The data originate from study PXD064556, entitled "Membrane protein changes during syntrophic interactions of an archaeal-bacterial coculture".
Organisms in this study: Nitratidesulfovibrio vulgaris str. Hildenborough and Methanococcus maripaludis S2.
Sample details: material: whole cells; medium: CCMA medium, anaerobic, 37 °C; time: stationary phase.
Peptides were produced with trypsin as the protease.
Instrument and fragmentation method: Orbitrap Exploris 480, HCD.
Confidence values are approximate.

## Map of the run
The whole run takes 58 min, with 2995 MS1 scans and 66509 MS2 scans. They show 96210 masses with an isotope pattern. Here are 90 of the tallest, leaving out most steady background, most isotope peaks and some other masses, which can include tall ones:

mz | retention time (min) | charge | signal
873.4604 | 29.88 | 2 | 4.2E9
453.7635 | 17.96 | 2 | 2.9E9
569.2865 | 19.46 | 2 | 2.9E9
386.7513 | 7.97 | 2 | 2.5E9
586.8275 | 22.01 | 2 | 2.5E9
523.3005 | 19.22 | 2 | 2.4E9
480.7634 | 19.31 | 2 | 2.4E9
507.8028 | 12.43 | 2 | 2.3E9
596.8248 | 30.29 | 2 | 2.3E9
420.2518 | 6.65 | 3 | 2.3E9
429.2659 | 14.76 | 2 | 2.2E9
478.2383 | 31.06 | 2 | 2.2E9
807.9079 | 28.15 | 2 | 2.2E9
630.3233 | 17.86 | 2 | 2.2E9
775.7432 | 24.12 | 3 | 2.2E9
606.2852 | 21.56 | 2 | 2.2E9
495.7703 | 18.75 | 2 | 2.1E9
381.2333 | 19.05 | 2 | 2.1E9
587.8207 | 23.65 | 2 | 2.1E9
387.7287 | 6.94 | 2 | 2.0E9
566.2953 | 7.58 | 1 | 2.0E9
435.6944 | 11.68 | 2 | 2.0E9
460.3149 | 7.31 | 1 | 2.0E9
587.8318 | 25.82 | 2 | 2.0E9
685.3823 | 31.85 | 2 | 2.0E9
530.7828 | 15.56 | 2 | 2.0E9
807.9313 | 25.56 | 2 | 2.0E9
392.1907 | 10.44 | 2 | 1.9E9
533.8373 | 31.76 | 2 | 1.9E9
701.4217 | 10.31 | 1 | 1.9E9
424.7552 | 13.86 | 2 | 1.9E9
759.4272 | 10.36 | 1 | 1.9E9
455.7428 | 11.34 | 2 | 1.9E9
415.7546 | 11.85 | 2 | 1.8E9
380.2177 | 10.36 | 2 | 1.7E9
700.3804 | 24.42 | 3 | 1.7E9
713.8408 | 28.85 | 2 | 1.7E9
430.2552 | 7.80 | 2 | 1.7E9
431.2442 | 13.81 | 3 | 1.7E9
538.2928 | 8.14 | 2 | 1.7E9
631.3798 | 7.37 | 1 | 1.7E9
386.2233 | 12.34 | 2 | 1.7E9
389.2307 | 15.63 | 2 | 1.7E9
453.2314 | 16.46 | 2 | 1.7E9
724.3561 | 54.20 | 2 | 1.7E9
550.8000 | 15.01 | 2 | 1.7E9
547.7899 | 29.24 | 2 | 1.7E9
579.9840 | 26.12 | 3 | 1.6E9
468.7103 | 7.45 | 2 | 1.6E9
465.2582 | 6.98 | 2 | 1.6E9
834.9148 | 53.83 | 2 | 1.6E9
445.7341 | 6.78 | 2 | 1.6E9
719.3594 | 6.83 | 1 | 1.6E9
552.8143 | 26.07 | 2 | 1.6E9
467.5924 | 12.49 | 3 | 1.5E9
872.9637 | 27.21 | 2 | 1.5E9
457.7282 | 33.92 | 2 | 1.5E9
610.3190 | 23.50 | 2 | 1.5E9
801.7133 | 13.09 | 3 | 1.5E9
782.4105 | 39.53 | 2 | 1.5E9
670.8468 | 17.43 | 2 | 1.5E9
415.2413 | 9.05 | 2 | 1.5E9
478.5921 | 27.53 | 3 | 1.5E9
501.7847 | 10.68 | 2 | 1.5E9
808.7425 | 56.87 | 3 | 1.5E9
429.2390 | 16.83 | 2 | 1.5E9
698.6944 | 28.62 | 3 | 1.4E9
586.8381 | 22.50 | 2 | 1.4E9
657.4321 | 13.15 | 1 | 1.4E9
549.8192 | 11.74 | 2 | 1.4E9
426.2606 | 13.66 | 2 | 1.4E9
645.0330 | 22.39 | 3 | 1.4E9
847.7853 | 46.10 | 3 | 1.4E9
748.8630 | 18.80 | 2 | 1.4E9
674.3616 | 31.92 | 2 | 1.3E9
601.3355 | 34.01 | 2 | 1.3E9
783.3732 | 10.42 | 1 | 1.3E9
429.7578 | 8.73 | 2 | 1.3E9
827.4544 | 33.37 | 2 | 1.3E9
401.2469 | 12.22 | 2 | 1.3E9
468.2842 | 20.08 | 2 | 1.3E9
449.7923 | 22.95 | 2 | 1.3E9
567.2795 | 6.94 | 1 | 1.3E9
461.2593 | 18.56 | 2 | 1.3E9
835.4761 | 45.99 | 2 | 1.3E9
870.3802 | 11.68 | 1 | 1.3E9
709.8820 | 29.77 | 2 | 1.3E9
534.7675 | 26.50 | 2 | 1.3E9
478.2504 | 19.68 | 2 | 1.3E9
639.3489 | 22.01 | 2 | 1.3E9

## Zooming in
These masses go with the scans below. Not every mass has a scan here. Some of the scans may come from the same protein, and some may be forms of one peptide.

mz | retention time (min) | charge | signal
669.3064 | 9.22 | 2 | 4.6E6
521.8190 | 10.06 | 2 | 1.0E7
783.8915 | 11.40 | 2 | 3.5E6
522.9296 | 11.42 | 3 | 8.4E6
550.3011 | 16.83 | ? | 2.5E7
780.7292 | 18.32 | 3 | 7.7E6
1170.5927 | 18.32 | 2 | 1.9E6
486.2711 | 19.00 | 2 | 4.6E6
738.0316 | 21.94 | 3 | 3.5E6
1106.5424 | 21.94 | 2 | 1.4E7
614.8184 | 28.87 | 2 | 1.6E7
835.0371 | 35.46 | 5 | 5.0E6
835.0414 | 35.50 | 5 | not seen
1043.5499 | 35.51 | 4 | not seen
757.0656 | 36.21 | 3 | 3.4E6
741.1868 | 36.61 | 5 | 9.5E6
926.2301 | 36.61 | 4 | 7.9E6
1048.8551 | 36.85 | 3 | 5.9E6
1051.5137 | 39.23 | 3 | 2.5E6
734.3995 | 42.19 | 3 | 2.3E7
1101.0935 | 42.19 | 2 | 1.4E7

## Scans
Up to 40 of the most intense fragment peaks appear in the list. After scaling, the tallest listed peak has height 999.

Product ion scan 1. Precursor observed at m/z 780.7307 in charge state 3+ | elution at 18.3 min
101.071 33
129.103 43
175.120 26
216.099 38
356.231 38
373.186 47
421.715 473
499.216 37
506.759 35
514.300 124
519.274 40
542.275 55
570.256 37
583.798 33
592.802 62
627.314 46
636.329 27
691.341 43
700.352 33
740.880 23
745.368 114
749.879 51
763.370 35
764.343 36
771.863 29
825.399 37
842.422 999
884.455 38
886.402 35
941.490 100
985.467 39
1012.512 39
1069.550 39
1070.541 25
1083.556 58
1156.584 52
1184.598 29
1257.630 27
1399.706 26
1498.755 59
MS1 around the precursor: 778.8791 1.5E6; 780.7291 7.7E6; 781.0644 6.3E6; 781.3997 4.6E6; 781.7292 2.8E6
Best candidate: KQVSAPSGEQATSQVPPEVMNR
How sure: secure
Protein: TPR domain protein (DVU_2579, Q728M4, Nitratidesulfovibrio vulgaris)
Marked peaks:
101.071 33 imm Q
129.103 43 unassigned
175.120 26 y1
216.099 38 internal SQ
356.231 38 b3
373.186 47 y6++
421.715 473 y7++
499.216 37 internal PSGEQ
506.759 35 b10++
514.300 124 b5
519.274 40 y4
542.275 55 b11++
570.256 37 internal PSGEQA
583.798 33 b12-H2O++
592.802 62 b12++
627.314 46 b13-H2O++
636.329 27 unassigned
691.341 43 b14-H2O++
700.352 33 b14++
740.880 23 b15-H2O++
745.368 114 y6
749.879 51 b15++
763.370 35 unassigned
764.343 36 unassigned
771.863 29 unassigned
825.399 37 y7-NH3
842.422 999 y7
884.455 38 b9
886.402 35 unassigned
941.490 100 y8
985.467 39 unassigned
1012.512 39 b10
1069.550 39 y9
1070.541 25 unassigned
1083.556 58 b11
1156.584 52 y10
1184.598 29 b12
1257.630 27 y11
1399.706 26 unassigned
1498.755 59 b15

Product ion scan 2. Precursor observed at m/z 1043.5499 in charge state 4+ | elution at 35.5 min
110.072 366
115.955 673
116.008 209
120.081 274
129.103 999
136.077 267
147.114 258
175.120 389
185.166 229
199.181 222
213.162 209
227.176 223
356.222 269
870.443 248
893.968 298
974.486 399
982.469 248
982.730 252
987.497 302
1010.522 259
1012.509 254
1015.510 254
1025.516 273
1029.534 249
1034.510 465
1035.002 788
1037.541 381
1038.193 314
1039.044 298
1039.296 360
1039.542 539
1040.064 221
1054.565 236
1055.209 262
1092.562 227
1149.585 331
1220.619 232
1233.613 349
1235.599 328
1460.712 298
Best candidate: ILELEQAVIKNPQDADAWTHLGHLYFDTHQAKEAIR
How sure: uncertain
Protein: TPR domain protein (DVU_2579, Q728M4, Nitratidesulfovibrio vulgaris), if the peptide is right
Marked peaks:
110.072 366 imm H
115.955 673 unassigned
116.008 209 unassigned
120.081 274 imm F
129.103 999 unassigned
136.077 267 imm Y
147.114 258 unassigned
175.120 389 y1
185.166 229 unassigned
199.181 222 a2
213.162 209 unassigned
227.176 223 b2
356.222 269 b3
870.443 248 unassigned
893.968 298 unassigned
974.486 399 unassigned
982.469 248 unassigned
982.730 252 unassigned
987.497 302 unassigned
1010.522 259 unassigned
1012.509 254 unassigned
1015.510 254 unassigned
1025.516 273 unassigned
1029.534 249 unassigned
1034.510 465 unassigned
1035.002 788 unassigned
1037.541 381 unassigned
1038.193 314 unassigned
1039.044 298 prec-H2O++++
1039.296 360 prec-NH3++++
1039.542 539 prec-NH3++++ 13C
1040.064 221 unassigned
1054.565 236 unassigned
1055.209 262 unassigned
1092.562 227 y28+++
1149.585 331 unassigned
1220.619 232 unassigned
1233.613 349 unassigned
1235.599 328 unassigned
1460.712 298 y25++

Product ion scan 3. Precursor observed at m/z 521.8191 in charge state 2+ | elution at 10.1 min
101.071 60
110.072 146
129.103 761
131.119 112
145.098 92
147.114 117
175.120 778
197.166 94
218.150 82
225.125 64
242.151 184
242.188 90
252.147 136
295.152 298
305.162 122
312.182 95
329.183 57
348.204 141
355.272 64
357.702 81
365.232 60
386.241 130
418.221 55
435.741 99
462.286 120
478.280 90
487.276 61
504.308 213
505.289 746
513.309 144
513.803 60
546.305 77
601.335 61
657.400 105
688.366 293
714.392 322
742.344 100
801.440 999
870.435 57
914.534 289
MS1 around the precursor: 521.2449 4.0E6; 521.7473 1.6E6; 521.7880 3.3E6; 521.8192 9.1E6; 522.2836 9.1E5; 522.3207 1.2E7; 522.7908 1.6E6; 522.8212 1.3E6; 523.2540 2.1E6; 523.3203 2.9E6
Best candidate: KLLSTNPAAK
How sure: secure
Protein: TPR domain protein (DVU_2579, Q728M4, Nitratidesulfovibrio vulgaris)
Marked peaks:
101.071 60 unassigned
110.072 146 unassigned
129.103 761 y1-H2O
131.119 112 unassigned
145.098 92 unassigned
147.114 117 y1
175.120 778 unassigned
197.166 94 unassigned
218.150 82 y2
225.125 64 unassigned
242.151 184 unassigned
242.188 90 b2
252.147 136 unassigned
295.152 298 unassigned
305.162 122 unassigned
312.182 95 unassigned
329.183 57 unassigned
348.204 141 unassigned
355.272 64 b3
357.702 81 unassigned
365.232 60 unassigned
386.241 130 y4
418.221 55 unassigned
435.741 99 unassigned
462.286 120 unassigned
478.280 90 unassigned
487.276 61 unassigned
504.308 213 unassigned
505.289 746 unassigned
513.309 144 prec-NH3++
513.803 60 unassigned
546.305 77 unassigned
601.335 61 y6
657.400 105 b6
688.366 293 y7
714.392 322 unassigned
742.344 100 unassigned
801.440 999 y8
870.435 57 unassigned
914.534 289 y9

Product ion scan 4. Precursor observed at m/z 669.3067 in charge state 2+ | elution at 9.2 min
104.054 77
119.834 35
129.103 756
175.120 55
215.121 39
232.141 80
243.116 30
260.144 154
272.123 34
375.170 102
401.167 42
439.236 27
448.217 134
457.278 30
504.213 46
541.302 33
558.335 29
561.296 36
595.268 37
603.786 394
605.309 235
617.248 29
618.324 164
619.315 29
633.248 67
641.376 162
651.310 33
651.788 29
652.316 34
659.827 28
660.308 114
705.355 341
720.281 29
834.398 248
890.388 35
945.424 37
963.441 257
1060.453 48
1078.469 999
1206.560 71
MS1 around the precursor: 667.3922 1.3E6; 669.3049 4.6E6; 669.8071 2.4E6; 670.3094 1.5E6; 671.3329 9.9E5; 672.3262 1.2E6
Best candidate: MKDEESGISEGR
How sure: secure
Protein: Magnesium transporter MgtE (mgtE, Q72B32, Nitratidesulfovibrio vulgaris)
Marked peaks:
104.054 77 imm M
119.834 35 unassigned
129.103 756 unassigned
175.120 55 y1
215.121 39 unassigned
232.141 80 y2
243.116 30 b2-NH3
260.144 154 b2
272.123 34 unassigned
375.170 102 b3
401.167 42 unassigned
439.236 27 unassigned
448.217 134 y4
457.278 30 unassigned
504.213 46 b4
541.302 33 unassigned
558.335 29 unassigned
561.296 36 y5
595.268 37 y11-NH3++
603.786 394 y11++
605.309 235 unassigned
617.248 29 unassigned
618.324 164 y6
619.315 29 unassigned
633.248 67 unassigned
641.376 162 unassigned
651.310 33 unassigned
651.788 29 unassigned
652.316 34 unassigned
659.827 28 unassigned
660.308 114 unassigned
705.355 341 y7
720.281 29 unassigned
834.398 248 y8
890.388 35 b8
945.424 37 y9-H2O
963.441 257 y9
1060.453 48 y10-H2O
1078.469 999 y10
1206.560 71 y11

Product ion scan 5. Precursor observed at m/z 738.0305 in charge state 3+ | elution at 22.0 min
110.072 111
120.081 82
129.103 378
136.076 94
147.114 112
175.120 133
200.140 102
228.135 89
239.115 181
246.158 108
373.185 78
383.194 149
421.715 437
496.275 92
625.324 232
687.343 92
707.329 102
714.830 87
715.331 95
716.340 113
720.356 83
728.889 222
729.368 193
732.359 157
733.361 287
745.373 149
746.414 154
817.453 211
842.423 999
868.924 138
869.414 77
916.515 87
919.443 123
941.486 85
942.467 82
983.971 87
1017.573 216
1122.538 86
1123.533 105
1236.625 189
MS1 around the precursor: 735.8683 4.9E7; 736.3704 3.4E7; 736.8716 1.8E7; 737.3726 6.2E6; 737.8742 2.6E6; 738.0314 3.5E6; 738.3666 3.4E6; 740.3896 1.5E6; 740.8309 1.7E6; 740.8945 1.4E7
Against scan 1, this peptide measures about 128.10 Da lighter. The peaks in common include that scan's y1, y6, y6++, y7, y7++ and y8. Shifted by that mass: scan 1's b3 to 228.14 (b2 here).
Best candidate: QVSAPSGEQATSQVPPEVMNR
How sure: probable
Protein: TPR domain protein (DVU_2579, Q728M4, Nitratidesulfovibrio vulgaris)
Marked peaks:
110.072 111 unassigned
120.081 82 unassigned
129.103 378 unassigned
136.076 94 unassigned
147.114 112 unassigned
175.120 133 y1
200.140 102 a2
228.135 89 b2
239.115 181 unassigned
246.158 108 unassigned
373.185 78 y6++
383.194 149 unassigned
421.715 437 y7++
496.275 92 unassigned
625.324 232 unassigned
687.343 92 unassigned
707.329 102 unassigned
714.830 87 unassigned
715.331 95 unassigned
716.340 113 unassigned
720.356 83 y13-NH3++
728.889 222 unassigned
729.368 193 unassigned
732.359 157 prec-NH3+++
733.361 287 unassigned
745.373 149 y6
746.414 154 unassigned
817.453 211 unassigned
842.423 999 y7
868.924 138 unassigned
869.414 77 unassigned
916.515 87 unassigned
919.443 123 unassigned
941.486 85 y8
942.467 82 unassigned
983.971 87 y19-H2O++
1017.573 216 unassigned
1122.538 86 unassigned
1123.533 105 unassigned
1236.625 189 unassigned

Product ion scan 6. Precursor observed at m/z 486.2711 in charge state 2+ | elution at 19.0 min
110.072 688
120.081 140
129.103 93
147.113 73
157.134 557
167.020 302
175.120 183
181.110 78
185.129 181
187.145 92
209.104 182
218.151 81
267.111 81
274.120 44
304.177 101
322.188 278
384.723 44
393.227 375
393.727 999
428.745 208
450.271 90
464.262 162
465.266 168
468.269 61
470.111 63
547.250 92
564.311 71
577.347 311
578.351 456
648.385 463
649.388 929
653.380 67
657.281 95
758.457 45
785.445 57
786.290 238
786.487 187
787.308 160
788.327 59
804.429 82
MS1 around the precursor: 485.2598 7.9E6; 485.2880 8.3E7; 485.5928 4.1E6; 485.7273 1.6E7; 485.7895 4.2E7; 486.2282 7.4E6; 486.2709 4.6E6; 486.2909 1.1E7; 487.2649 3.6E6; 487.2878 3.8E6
Best candidate: HEIALFNK
How sure: probable
Protein: TPR domain protein (DVU_2579, Q728M4, Nitratidesulfovibrio vulgaris)
Marked peaks:
110.072 688 imm H
120.081 140 imm F
129.103 93 y1-H2O
147.113 73 y1
157.134 557 unassigned
167.020 302 unassigned
175.120 183 unassigned
181.110 78 unassigned
185.129 181 unassigned
187.145 92 unassigned
209.104 182 unassigned
218.151 81 unassigned
267.111 81 b2
274.120 44 unassigned
304.177 101 unassigned
322.188 278 unassigned
384.723 44 unassigned
393.227 375 unassigned
393.727 999 unassigned
428.745 208 unassigned
450.271 90 unassigned
464.262 162 unassigned
465.266 168 unassigned
468.269 61 unassigned
470.111 63 unassigned
547.250 92 unassigned
564.311 71 b5
577.347 311 unassigned
578.351 456 unassigned
648.385 463 unassigned
649.388 929 unassigned
653.380 67 unassigned
657.281 95 unassigned
758.457 45 unassigned
785.445 57 unassigned
786.290 238 unassigned
786.487 187 unassigned
787.308 160 unassigned
788.327 59 unassigned
804.429 82 unassigned

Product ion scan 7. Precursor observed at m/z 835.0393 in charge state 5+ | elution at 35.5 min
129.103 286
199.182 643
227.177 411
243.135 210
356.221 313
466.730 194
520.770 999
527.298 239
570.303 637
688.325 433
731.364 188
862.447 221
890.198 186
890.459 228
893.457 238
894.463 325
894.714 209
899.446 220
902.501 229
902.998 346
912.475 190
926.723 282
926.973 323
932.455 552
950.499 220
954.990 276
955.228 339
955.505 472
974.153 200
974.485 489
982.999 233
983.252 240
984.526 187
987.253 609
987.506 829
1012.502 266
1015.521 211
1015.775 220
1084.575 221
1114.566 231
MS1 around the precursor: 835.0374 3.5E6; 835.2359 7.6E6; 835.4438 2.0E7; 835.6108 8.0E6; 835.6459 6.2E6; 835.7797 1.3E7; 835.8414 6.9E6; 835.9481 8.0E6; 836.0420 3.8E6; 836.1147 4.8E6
Best candidate: ILELEQAVIKNPQDADAWTHLGHLYFDTHQAKEAIR
How sure: uncertain
Protein: TPR domain protein (DVU_2579, Q728M4, Nitratidesulfovibrio vulgaris), if the peptide is right
Marked peaks:
129.103 286 unassigned
199.182 643 a2
227.177 411 b2
243.135 210 unassigned
356.221 313 b3
466.730 194 unassigned
520.770 999 unassigned
527.298 239 y9++
570.303 637 unassigned
688.325 433 unassigned
731.364 188 y12-NH3++
862.447 221 unassigned
890.198 186 unassigned
890.459 228 unassigned
893.457 238 y15++
894.463 325 unassigned
894.714 209 unassigned
899.446 220 unassigned
902.501 229 unassigned
902.998 346 unassigned
912.475 190 unassigned
926.723 282 unassigned
926.973 323 unassigned
932.455 552 unassigned
950.499 220 unassigned
954.990 276 unassigned
955.228 339 unassigned
955.505 472 unassigned
974.153 200 y25+++
974.485 489 y25+++ 13C
982.999 233 unassigned
983.252 240 unassigned
984.526 187 unassigned
987.253 609 unassigned
987.506 829 unassigned
1012.502 266 unassigned
1015.521 211 unassigned
1015.775 220 unassigned
1084.575 221 unassigned
1114.566 231 unassigned

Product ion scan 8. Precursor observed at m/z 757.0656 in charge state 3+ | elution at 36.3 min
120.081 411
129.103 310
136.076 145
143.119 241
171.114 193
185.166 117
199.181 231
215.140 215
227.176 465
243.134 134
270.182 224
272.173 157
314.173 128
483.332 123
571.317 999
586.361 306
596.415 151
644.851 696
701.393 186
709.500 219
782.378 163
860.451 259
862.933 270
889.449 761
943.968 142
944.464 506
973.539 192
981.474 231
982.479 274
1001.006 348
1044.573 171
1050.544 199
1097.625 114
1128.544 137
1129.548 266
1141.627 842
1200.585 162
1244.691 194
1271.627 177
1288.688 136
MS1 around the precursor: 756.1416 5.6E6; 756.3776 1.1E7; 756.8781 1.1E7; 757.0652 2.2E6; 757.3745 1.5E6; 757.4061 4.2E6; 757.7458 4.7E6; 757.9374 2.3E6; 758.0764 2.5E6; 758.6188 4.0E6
Best candidate: GIVLYFDMEKKDEGLAVWR
How sure: uncertain
Protein: TPR domain protein (DVU_2579, Q728M4, Nitratidesulfovibrio vulgaris), if the peptide is right
Marked peaks:
120.081 411 imm F
129.103 310 unassigned
136.076 145 imm Y
143.119 241 a2
171.114 193 b2
185.166 117 unassigned
199.181 231 unassigned
215.140 215 unassigned
227.176 465 unassigned
243.134 134 unassigned
270.182 224 b3
272.173 157 unassigned
314.173 128 unassigned
483.332 123 unassigned
571.317 999 unassigned
586.361 306 unassigned
596.415 151 unassigned
644.851 696 unassigned
701.393 186 unassigned
709.500 219 unassigned
782.378 163 unassigned
860.451 259 unassigned
862.933 270 unassigned
889.449 761 unassigned
943.968 142 y15++
944.464 506 unassigned
973.539 192 unassigned
981.474 231 unassigned
982.479 274 unassigned
1001.006 348 unassigned
1044.573 171 unassigned
1050.544 199 unassigned
1097.625 114 unassigned
1128.544 137 unassigned
1129.548 266 unassigned
1141.627 842 unassigned
1200.585 162 unassigned
1244.691 194 unassigned
1271.627 177 unassigned
1288.688 136 unassigned
Likely also present: LLFPAINVNDAVTK, 2+, precursor 757.94. Ions: b2 227.18, y8 860.45, y10 1044.57, y11 1141.63, y12 1288.69

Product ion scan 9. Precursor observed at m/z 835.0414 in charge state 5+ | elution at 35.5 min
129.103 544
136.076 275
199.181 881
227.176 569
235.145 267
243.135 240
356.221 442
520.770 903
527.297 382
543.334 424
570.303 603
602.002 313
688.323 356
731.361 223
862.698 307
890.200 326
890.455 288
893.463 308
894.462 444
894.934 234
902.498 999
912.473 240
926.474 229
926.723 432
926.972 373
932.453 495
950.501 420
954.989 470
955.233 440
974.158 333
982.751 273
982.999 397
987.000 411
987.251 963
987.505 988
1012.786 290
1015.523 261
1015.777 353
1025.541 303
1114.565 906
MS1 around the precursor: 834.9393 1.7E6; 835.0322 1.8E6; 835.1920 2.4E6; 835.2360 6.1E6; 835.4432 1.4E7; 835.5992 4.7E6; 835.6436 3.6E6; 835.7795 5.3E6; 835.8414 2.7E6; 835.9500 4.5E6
Best candidate: ILELEQAVIKNPQDADAWTHLGHLYFDTHQAKEAIR
How sure: uncertain
Protein: TPR domain protein (DVU_2579, Q728M4, Nitratidesulfovibrio vulgaris), if the peptide is right
Marked peaks:
129.103 544 unassigned
136.076 275 imm Y
199.181 881 a2
227.176 569 b2
235.145 267 unassigned
243.135 240 unassigned
356.221 442 b3
520.770 903 unassigned
527.297 382 y9++
543.334 424 unassigned
570.303 603 unassigned
602.002 313 unassigned
688.323 356 unassigned
731.361 223 y12-NH3++
862.698 307 unassigned
890.200 326 unassigned
890.455 288 unassigned
893.463 308 y15++
894.462 444 unassigned
894.934 234 unassigned
902.498 999 unassigned
912.473 240 unassigned
926.474 229 unassigned
926.723 432 unassigned
926.972 373 unassigned
932.453 495 unassigned
950.501 420 unassigned
954.989 470 unassigned
955.233 440 unassigned
974.158 333 y25+++
982.751 273 unassigned
982.999 397 unassigned
987.000 411 unassigned
987.251 963 unassigned
987.505 988 unassigned
1012.786 290 unassigned
1015.523 261 unassigned
1015.777 353 unassigned
1025.541 303 unassigned
1114.565 906 unassigned

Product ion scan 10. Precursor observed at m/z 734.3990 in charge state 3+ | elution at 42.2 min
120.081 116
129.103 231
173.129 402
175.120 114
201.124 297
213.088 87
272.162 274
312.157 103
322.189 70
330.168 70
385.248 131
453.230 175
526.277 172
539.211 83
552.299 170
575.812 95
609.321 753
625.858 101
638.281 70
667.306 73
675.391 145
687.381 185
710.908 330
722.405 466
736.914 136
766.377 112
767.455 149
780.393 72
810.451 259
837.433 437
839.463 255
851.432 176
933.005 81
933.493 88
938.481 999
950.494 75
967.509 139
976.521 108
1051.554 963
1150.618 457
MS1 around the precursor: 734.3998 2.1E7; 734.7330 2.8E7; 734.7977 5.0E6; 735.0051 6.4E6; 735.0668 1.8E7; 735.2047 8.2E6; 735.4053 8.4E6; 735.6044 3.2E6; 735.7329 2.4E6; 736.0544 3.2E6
Best candidate: SLALKPNDPDVITDLGVMFR
How sure: secure
Protein: TPR domain protein (DVU_2579, Q728M4, Nitratidesulfovibrio vulgaris)
Marked peaks:
120.081 116 imm F
129.103 231 unassigned
173.129 402 a2
175.120 114 y1
201.124 297 b2
213.088 87 internal DP
272.162 274 b3
312.157 103 internal PDV
322.189 70 y2
330.168 70 internal ITD
385.248 131 b4
453.230 175 y3
526.277 172 b10++
539.211 83 internal PNDPD
552.299 170 y4
575.812 95 b11++
609.321 753 y5
625.858 101 unassigned
638.281 70 internal PNDPDV
667.306 73 unassigned
675.391 145 unassigned
687.381 185 unassigned
710.908 330 unassigned
722.405 466 y6
736.914 136 unassigned
766.377 112 unassigned
767.455 149 unassigned
780.393 72 unassigned
810.451 259 unassigned
837.433 437 y7
839.463 255 b8
851.432 176 unassigned
933.005 81 unassigned
933.493 88 unassigned
938.481 999 y8
950.494 75 unassigned
967.509 139 unassigned
976.521 108 unassigned
1051.554 963 b10
1150.618 457 b11

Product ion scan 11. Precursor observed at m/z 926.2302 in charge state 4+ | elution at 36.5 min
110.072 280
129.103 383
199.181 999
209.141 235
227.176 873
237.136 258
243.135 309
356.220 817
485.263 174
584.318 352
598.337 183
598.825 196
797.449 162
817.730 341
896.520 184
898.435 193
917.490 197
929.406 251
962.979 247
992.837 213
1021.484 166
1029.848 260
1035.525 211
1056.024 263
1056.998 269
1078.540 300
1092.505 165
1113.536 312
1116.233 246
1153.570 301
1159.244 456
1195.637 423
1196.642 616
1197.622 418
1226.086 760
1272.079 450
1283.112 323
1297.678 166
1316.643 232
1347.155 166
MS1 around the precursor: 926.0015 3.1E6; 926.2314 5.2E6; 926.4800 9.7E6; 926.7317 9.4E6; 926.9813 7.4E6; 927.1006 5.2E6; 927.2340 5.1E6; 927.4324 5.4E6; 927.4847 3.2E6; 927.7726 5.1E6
Best candidate: ILELEQAVIKNPQDADAWTHLGHLYFDTHQAK
How sure: probable
Protein: TPR domain protein (DVU_2579, Q728M4, Nitratidesulfovibrio vulgaris)
Marked peaks:
110.072 280 imm H
129.103 383 y1-H2O
199.181 999 a2
209.141 235 unassigned
227.176 873 b2
237.136 258 unassigned
243.135 309 internal LE
356.220 817 b3
485.263 174 internal LELE
584.318 352 y5
598.337 183 b5
598.825 196 unassigned
797.449 162 b7
817.730 341 y21+++
896.520 184 b8
898.435 193 y23+++
917.490 197 unassigned
929.406 251 unassigned
962.979 247 y16++
992.837 213 y26+++
1021.484 166 unassigned
1029.848 260 unassigned
1035.525 211 y27+++
1056.024 263 y18++
1056.998 269 unassigned
1078.540 300 y28+++
1092.505 165 unassigned
1113.536 312 y19++
1116.233 246 y29+++
1153.570 301 unassigned
1159.244 456 y30+++
1195.637 423 unassigned
1196.642 616 unassigned
1197.622 418 unassigned
1226.086 760 y21++
1272.079 450 unassigned
1283.112 323 y22++
1297.678 166 unassigned
1316.643 232 y11
1347.155 166 y23++

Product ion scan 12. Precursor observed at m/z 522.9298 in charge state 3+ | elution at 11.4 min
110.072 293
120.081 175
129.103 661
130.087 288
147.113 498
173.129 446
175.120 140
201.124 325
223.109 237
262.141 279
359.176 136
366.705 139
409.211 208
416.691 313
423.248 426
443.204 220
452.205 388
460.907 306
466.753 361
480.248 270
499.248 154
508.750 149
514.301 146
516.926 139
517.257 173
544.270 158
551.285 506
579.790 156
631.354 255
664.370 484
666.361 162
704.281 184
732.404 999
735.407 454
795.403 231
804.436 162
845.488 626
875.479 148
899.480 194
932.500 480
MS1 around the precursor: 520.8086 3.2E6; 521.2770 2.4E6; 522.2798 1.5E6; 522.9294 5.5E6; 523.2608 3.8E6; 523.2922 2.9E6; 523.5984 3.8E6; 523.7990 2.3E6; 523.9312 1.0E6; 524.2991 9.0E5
Best candidate: ADHQHDKALAAFDK
How sure: secure
Protein: TPR domain protein (DVU_2579, Q728M4, Nitratidesulfovibrio vulgaris)
Marked peaks:
110.072 293 imm H
120.081 175 imm F
129.103 661 y1-H2O
130.087 288 y1-NH3
147.113 498 y1
173.129 446 unassigned
175.120 140 unassigned
201.124 325 unassigned
223.109 237 unassigned
262.141 279 y2
359.176 136 unassigned
366.705 139 unassigned
409.211 208 y3
416.691 313 b7++
423.248 426 y8-H2O++
443.204 220 b8-H2O++
452.205 388 b8++
460.907 306 y12+++
466.753 361 unassigned
480.248 270 y4
499.248 154 y13+++
508.750 149 b9++
514.301 146 unassigned
516.926 139 prec-H2O+++
517.257 173 prec-NH3+++
544.270 158 b10++
551.285 506 y5
579.790 156 b11++
631.354 255 unassigned
664.370 484 y6
666.361 162 unassigned
704.281 184 b6
732.404 999 unassigned
735.407 454 y7
795.403 231 unassigned
804.436 162 unassigned
845.488 626 y8-H2O
875.479 148 unassigned
899.480 194 unassigned
932.500 480 unassigned
Likely also present: LGAFRPQEK, 2+, precursor 523.29. Ions: y6 804.44, y7 875.48, b8 899.48, y8 932.50

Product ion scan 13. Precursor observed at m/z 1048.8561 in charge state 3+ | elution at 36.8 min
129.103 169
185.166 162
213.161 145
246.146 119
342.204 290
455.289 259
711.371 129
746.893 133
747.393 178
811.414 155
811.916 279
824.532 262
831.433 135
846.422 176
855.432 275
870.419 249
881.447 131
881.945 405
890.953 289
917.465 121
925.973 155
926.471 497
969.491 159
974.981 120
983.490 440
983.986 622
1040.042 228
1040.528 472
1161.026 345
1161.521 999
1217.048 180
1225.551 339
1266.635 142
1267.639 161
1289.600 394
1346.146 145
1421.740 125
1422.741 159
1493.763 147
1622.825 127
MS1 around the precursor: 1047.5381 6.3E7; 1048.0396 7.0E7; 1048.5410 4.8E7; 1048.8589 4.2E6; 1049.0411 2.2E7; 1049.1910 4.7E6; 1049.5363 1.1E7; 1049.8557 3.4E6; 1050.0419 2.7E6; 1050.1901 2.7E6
Best candidate: none found

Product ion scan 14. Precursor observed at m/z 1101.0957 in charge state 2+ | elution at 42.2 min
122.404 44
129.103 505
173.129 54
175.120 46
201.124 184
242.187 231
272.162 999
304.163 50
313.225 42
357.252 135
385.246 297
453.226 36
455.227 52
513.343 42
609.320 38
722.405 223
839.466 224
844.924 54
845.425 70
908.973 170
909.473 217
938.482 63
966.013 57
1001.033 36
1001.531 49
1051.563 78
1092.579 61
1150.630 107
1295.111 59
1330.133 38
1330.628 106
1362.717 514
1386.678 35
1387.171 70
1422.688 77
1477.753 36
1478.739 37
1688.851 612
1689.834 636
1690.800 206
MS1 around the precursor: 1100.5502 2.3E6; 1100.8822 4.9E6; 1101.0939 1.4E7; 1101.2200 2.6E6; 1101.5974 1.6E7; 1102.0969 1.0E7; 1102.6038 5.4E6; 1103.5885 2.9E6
Same neutral mass as scan 10, at another charge and at about the same time. Shared peaks include that scan's b3, b4, b8, y1, y3, y5, y6 and y8.
Best candidate: SLALKPNDPDVITDLGVMFR
How sure: secure
Protein: TPR domain protein (DVU_2579, Q728M4, Nitratidesulfovibrio vulgaris)
Marked peaks:
122.404 44 unassigned
129.103 505 unassigned
173.129 54 a2
175.120 46 y1
201.124 184 b2
242.187 231 internal LK
272.162 999 b3
304.163 50 unassigned
313.225 42 internal ALK
357.252 135 a4
385.246 297 b4
453.226 36 y3
455.227 52 internal KPND
513.343 42 b5
609.320 38 y5
722.405 223 y6
839.466 224 b8
844.924 54 y15++
845.425 70 y15++ 13C
908.973 170 y16++
909.473 217 y16++ 13C
938.482 63 y8
966.013 57 unassigned
1001.033 36 y18++
1001.531 49 y18++ 13C
1051.563 78 unassigned
1092.579 61 prec-NH3++
1150.630 107 unassigned
1295.111 59 unassigned
1330.133 38 unassigned
1330.628 106 unassigned
1362.717 514 y12
1386.678 35 unassigned
1387.171 70 unassigned
1422.688 77 unassigned
1477.753 36 y13
1478.739 37 unassigned
1688.851 612 y15
1689.834 636 unassigned
1690.800 206 unassigned

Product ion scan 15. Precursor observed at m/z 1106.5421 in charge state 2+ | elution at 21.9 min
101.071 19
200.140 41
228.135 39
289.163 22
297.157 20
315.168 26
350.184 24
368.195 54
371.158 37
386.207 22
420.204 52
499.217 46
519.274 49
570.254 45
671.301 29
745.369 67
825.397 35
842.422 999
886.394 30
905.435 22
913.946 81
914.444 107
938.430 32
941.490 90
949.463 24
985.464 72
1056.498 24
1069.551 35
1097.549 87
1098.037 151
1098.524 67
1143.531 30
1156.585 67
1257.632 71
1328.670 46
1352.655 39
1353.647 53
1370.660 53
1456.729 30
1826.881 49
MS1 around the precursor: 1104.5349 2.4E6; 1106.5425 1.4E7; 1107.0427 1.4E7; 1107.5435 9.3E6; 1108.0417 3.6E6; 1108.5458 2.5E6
The same neutral mass as scan 5, at another charge and at about the same time. The peaks in common include that scan's b2, y6, y7 and y8.
Best candidate: QVSAPSGEQATSQVPPEVMNR
How sure: secure
Protein: TPR domain protein (DVU_2579, Q728M4, Nitratidesulfovibrio vulgaris)
Marked peaks:
101.071 19 a1
200.140 41 a2
228.135 39 b2
289.163 22 y2
297.157 20 b3-H2O
315.168 26 b3
350.184 24 unassigned
368.195 54 b4-H2O
371.158 37 internal PSGE
386.207 22 b4
420.204 52 y3
499.217 46 internal PSGEQ
519.274 49 y4
570.254 45 internal PSGEQA
671.301 29 unassigned
745.369 67 y6
825.397 35 y7-NH3
842.422 999 y7
886.394 30 unassigned
905.435 22 y17-NH3++
913.946 81 y17++
914.444 107 y17++ 13C
938.430 32 b10-NH3
941.490 90 y8
949.463 24 y18++
985.464 72 unassigned
1056.498 24 b11
1069.551 35 y9
1097.549 87 unassigned
1098.037 151 prec-NH3++
1098.524 67 unassigned
1143.531 30 b12
1156.585 67 y10
1257.632 71 y11
1328.670 46 y12
1352.655 39 b14-H2O
1353.647 53 b14-NH3
1370.660 53 b14
1456.729 30 y13
1826.881 49 y17

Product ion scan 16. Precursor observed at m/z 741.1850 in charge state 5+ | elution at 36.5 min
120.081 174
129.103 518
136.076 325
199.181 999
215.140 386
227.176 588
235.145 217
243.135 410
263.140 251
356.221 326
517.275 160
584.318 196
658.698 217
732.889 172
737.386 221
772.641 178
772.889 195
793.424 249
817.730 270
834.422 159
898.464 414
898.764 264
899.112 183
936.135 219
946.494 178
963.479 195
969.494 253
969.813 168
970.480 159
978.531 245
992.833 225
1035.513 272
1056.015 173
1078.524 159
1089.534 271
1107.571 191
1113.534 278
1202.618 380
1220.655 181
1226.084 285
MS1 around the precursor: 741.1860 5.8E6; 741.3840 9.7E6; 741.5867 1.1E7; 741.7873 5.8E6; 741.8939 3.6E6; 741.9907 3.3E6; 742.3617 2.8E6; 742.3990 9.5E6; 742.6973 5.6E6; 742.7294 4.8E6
The same neutral mass as scan 11, in a different charge state and at about the same time. Recurring here: scan 11's y5, y18++, y19++, y21++, y21+++, y26+++, y27+++ and y28+++.
Best candidate: ILELEQAVIKNPQDADAWTHLGHLYFDTHQAK
How sure: probable
Protein: TPR domain protein (DVU_2579, Q728M4, Nitratidesulfovibrio vulgaris)
Marked peaks:
120.081 174 imm F
129.103 518 y1-H2O
136.076 325 imm Y
199.181 999 a2
215.140 386 internal LE-CO
227.176 588 b2
235.145 217 unassigned
243.135 410 internal LE
263.140 251 unassigned
356.221 326 b3
517.275 160 unassigned
584.318 196 y5
658.698 217 unassigned
732.889 172 unassigned
737.386 221 unassigned
772.641 178 unassigned
772.889 195 unassigned
793.424 249 unassigned
817.730 270 y21+++
834.422 159 y14++
898.464 414 b24+++
898.764 264 unassigned
899.112 183 unassigned
936.135 219 y24+++
946.494 178 unassigned
963.479 195 unassigned
969.494 253 unassigned
969.813 168 unassigned
970.480 159 unassigned
978.531 245 unassigned
992.833 225 y26+++
1035.513 272 y27+++
1056.015 173 y18++
1078.524 159 y28+++
1089.534 271 unassigned
1107.571 191 unassigned
1113.534 278 y19++
1202.618 380 unassigned
1220.655 181 unassigned
1226.084 285 y21++

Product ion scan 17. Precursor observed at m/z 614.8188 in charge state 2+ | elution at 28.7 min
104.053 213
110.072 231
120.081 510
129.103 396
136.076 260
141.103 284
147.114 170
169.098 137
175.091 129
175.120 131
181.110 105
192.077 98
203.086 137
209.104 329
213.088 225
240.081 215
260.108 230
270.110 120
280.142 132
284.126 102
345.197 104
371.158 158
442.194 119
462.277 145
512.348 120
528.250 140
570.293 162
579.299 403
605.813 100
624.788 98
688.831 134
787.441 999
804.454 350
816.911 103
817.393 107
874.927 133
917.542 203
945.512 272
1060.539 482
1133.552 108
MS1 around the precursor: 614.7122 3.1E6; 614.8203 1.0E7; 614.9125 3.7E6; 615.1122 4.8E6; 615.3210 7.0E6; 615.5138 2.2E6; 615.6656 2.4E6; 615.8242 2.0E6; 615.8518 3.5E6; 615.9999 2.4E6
Best candidate: APDGTPLDAMIK
How sure: secure
Protein: TPR domain protein (DVU_2579, Q728M4, Nitratidesulfovibrio vulgaris)
Marked peaks:
104.053 213 imm M
110.072 231 unassigned
120.081 510 unassigned
129.103 396 y1-H2O
136.076 260 unassigned
141.103 284 a2
147.114 170 y1
169.098 137 b2
175.091 129 internal AM-CO
175.120 131 unassigned
181.110 105 unassigned
192.077 98 unassigned
203.086 137 internal AM
209.104 329 unassigned
213.088 225 internal PD
240.081 215 unassigned
260.108 230 unassigned
270.110 120 internal PDG
280.142 132 unassigned
284.126 102 b3
345.197 104 unassigned
371.158 158 internal PDGT
442.194 119 b5
462.277 145 y4
512.348 120 unassigned
528.250 140 internal PLDAM
570.293 162 y11-H2O++
579.299 403 y11++
605.813 100 prec-H2O++
624.788 98 unassigned
688.831 134 unassigned
787.441 999 y7
804.454 350 unassigned
816.911 103 unassigned
817.393 107 unassigned
874.927 133 unassigned
917.542 203 unassigned
945.512 272 y9
1060.539 482 y10
1133.552 108 unassigned

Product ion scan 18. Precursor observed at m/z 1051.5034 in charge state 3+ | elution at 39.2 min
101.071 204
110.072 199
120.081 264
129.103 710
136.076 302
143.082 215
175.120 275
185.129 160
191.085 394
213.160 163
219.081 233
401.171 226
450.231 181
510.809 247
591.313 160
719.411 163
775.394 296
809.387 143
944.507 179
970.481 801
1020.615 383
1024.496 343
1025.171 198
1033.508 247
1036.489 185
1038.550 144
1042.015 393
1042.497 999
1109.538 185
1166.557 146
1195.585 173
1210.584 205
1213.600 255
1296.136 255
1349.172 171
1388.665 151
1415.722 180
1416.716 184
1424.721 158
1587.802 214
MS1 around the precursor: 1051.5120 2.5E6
Best candidate: not identified

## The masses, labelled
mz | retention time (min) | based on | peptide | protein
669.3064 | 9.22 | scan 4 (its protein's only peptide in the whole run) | MKDEESGISEGR | mgtE (rests on one peptide)
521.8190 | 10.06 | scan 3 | KLLSTNPAAK | TPR domain protein (Q728M4)
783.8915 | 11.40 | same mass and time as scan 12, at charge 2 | ADHQHDKALAAFDK | TPR domain protein (Q728M4)
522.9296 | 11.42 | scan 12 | ADHQHDKALAAFDK | TPR domain protein (Q728M4)
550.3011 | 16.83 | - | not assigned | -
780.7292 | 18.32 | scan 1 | KQVSAPSGEQATSQVPPEVMNR | TPR domain protein (Q728M4)
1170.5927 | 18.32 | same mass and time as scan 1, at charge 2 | KQVSAPSGEQATSQVPPEVMNR | TPR domain protein (Q728M4)
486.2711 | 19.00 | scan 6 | HEIALFNK | TPR domain protein (Q728M4)
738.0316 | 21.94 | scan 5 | QVSAPSGEQATSQVPPEVMNR | TPR domain protein (Q728M4)
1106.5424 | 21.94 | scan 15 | QVSAPSGEQATSQVPPEVMNR | TPR domain protein (Q728M4)
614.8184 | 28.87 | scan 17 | APDGTPLDAMIK | TPR domain protein (Q728M4)
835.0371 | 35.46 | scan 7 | ILELEQAVIKNPQDADAWTHLGHLYFDTHQAKEAIR (uncertain) | TPR domain protein (Q728M4), if the peptide is right
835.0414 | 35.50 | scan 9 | ILELEQAVIKNPQDADAWTHLGHLYFDTHQAKEAIR (uncertain) | TPR domain protein (Q728M4), if the peptide is right
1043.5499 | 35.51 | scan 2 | ILELEQAVIKNPQDADAWTHLGHLYFDTHQAKEAIR (uncertain) | TPR domain protein (Q728M4), if the peptide is right
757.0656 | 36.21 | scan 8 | GIVLYFDMEKKDEGLAVWR (uncertain) | TPR domain protein (Q728M4), if the peptide is right
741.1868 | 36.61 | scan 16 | ILELEQAVIKNPQDADAWTHLGHLYFDTHQAK | TPR domain protein (Q728M4)
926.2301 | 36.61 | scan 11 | ILELEQAVIKNPQDADAWTHLGHLYFDTHQAK | TPR domain protein (Q728M4)
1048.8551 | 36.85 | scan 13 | not assigned | -
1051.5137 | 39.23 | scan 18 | not assigned | -
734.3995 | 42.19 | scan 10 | SLALKPNDPDVITDLGVMFR | TPR domain protein (Q728M4)
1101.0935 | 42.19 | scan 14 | SLALKPNDPDVITDLGVMFR | TPR domain protein (Q728M4)

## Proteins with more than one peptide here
- Scans 1, 3, 5, 6, 10, 11, 12, 14, 15, 16 and 17: 8 peptides of TPR domain protein (DVU_2579, Q728M4, Nitratidesulfovibrio vulgaris). These scans cover residues 53-106, 115-148, 156-163 and 183-204 of its 209 residues. Scans 2, 7, 8 and 9 may belong here too.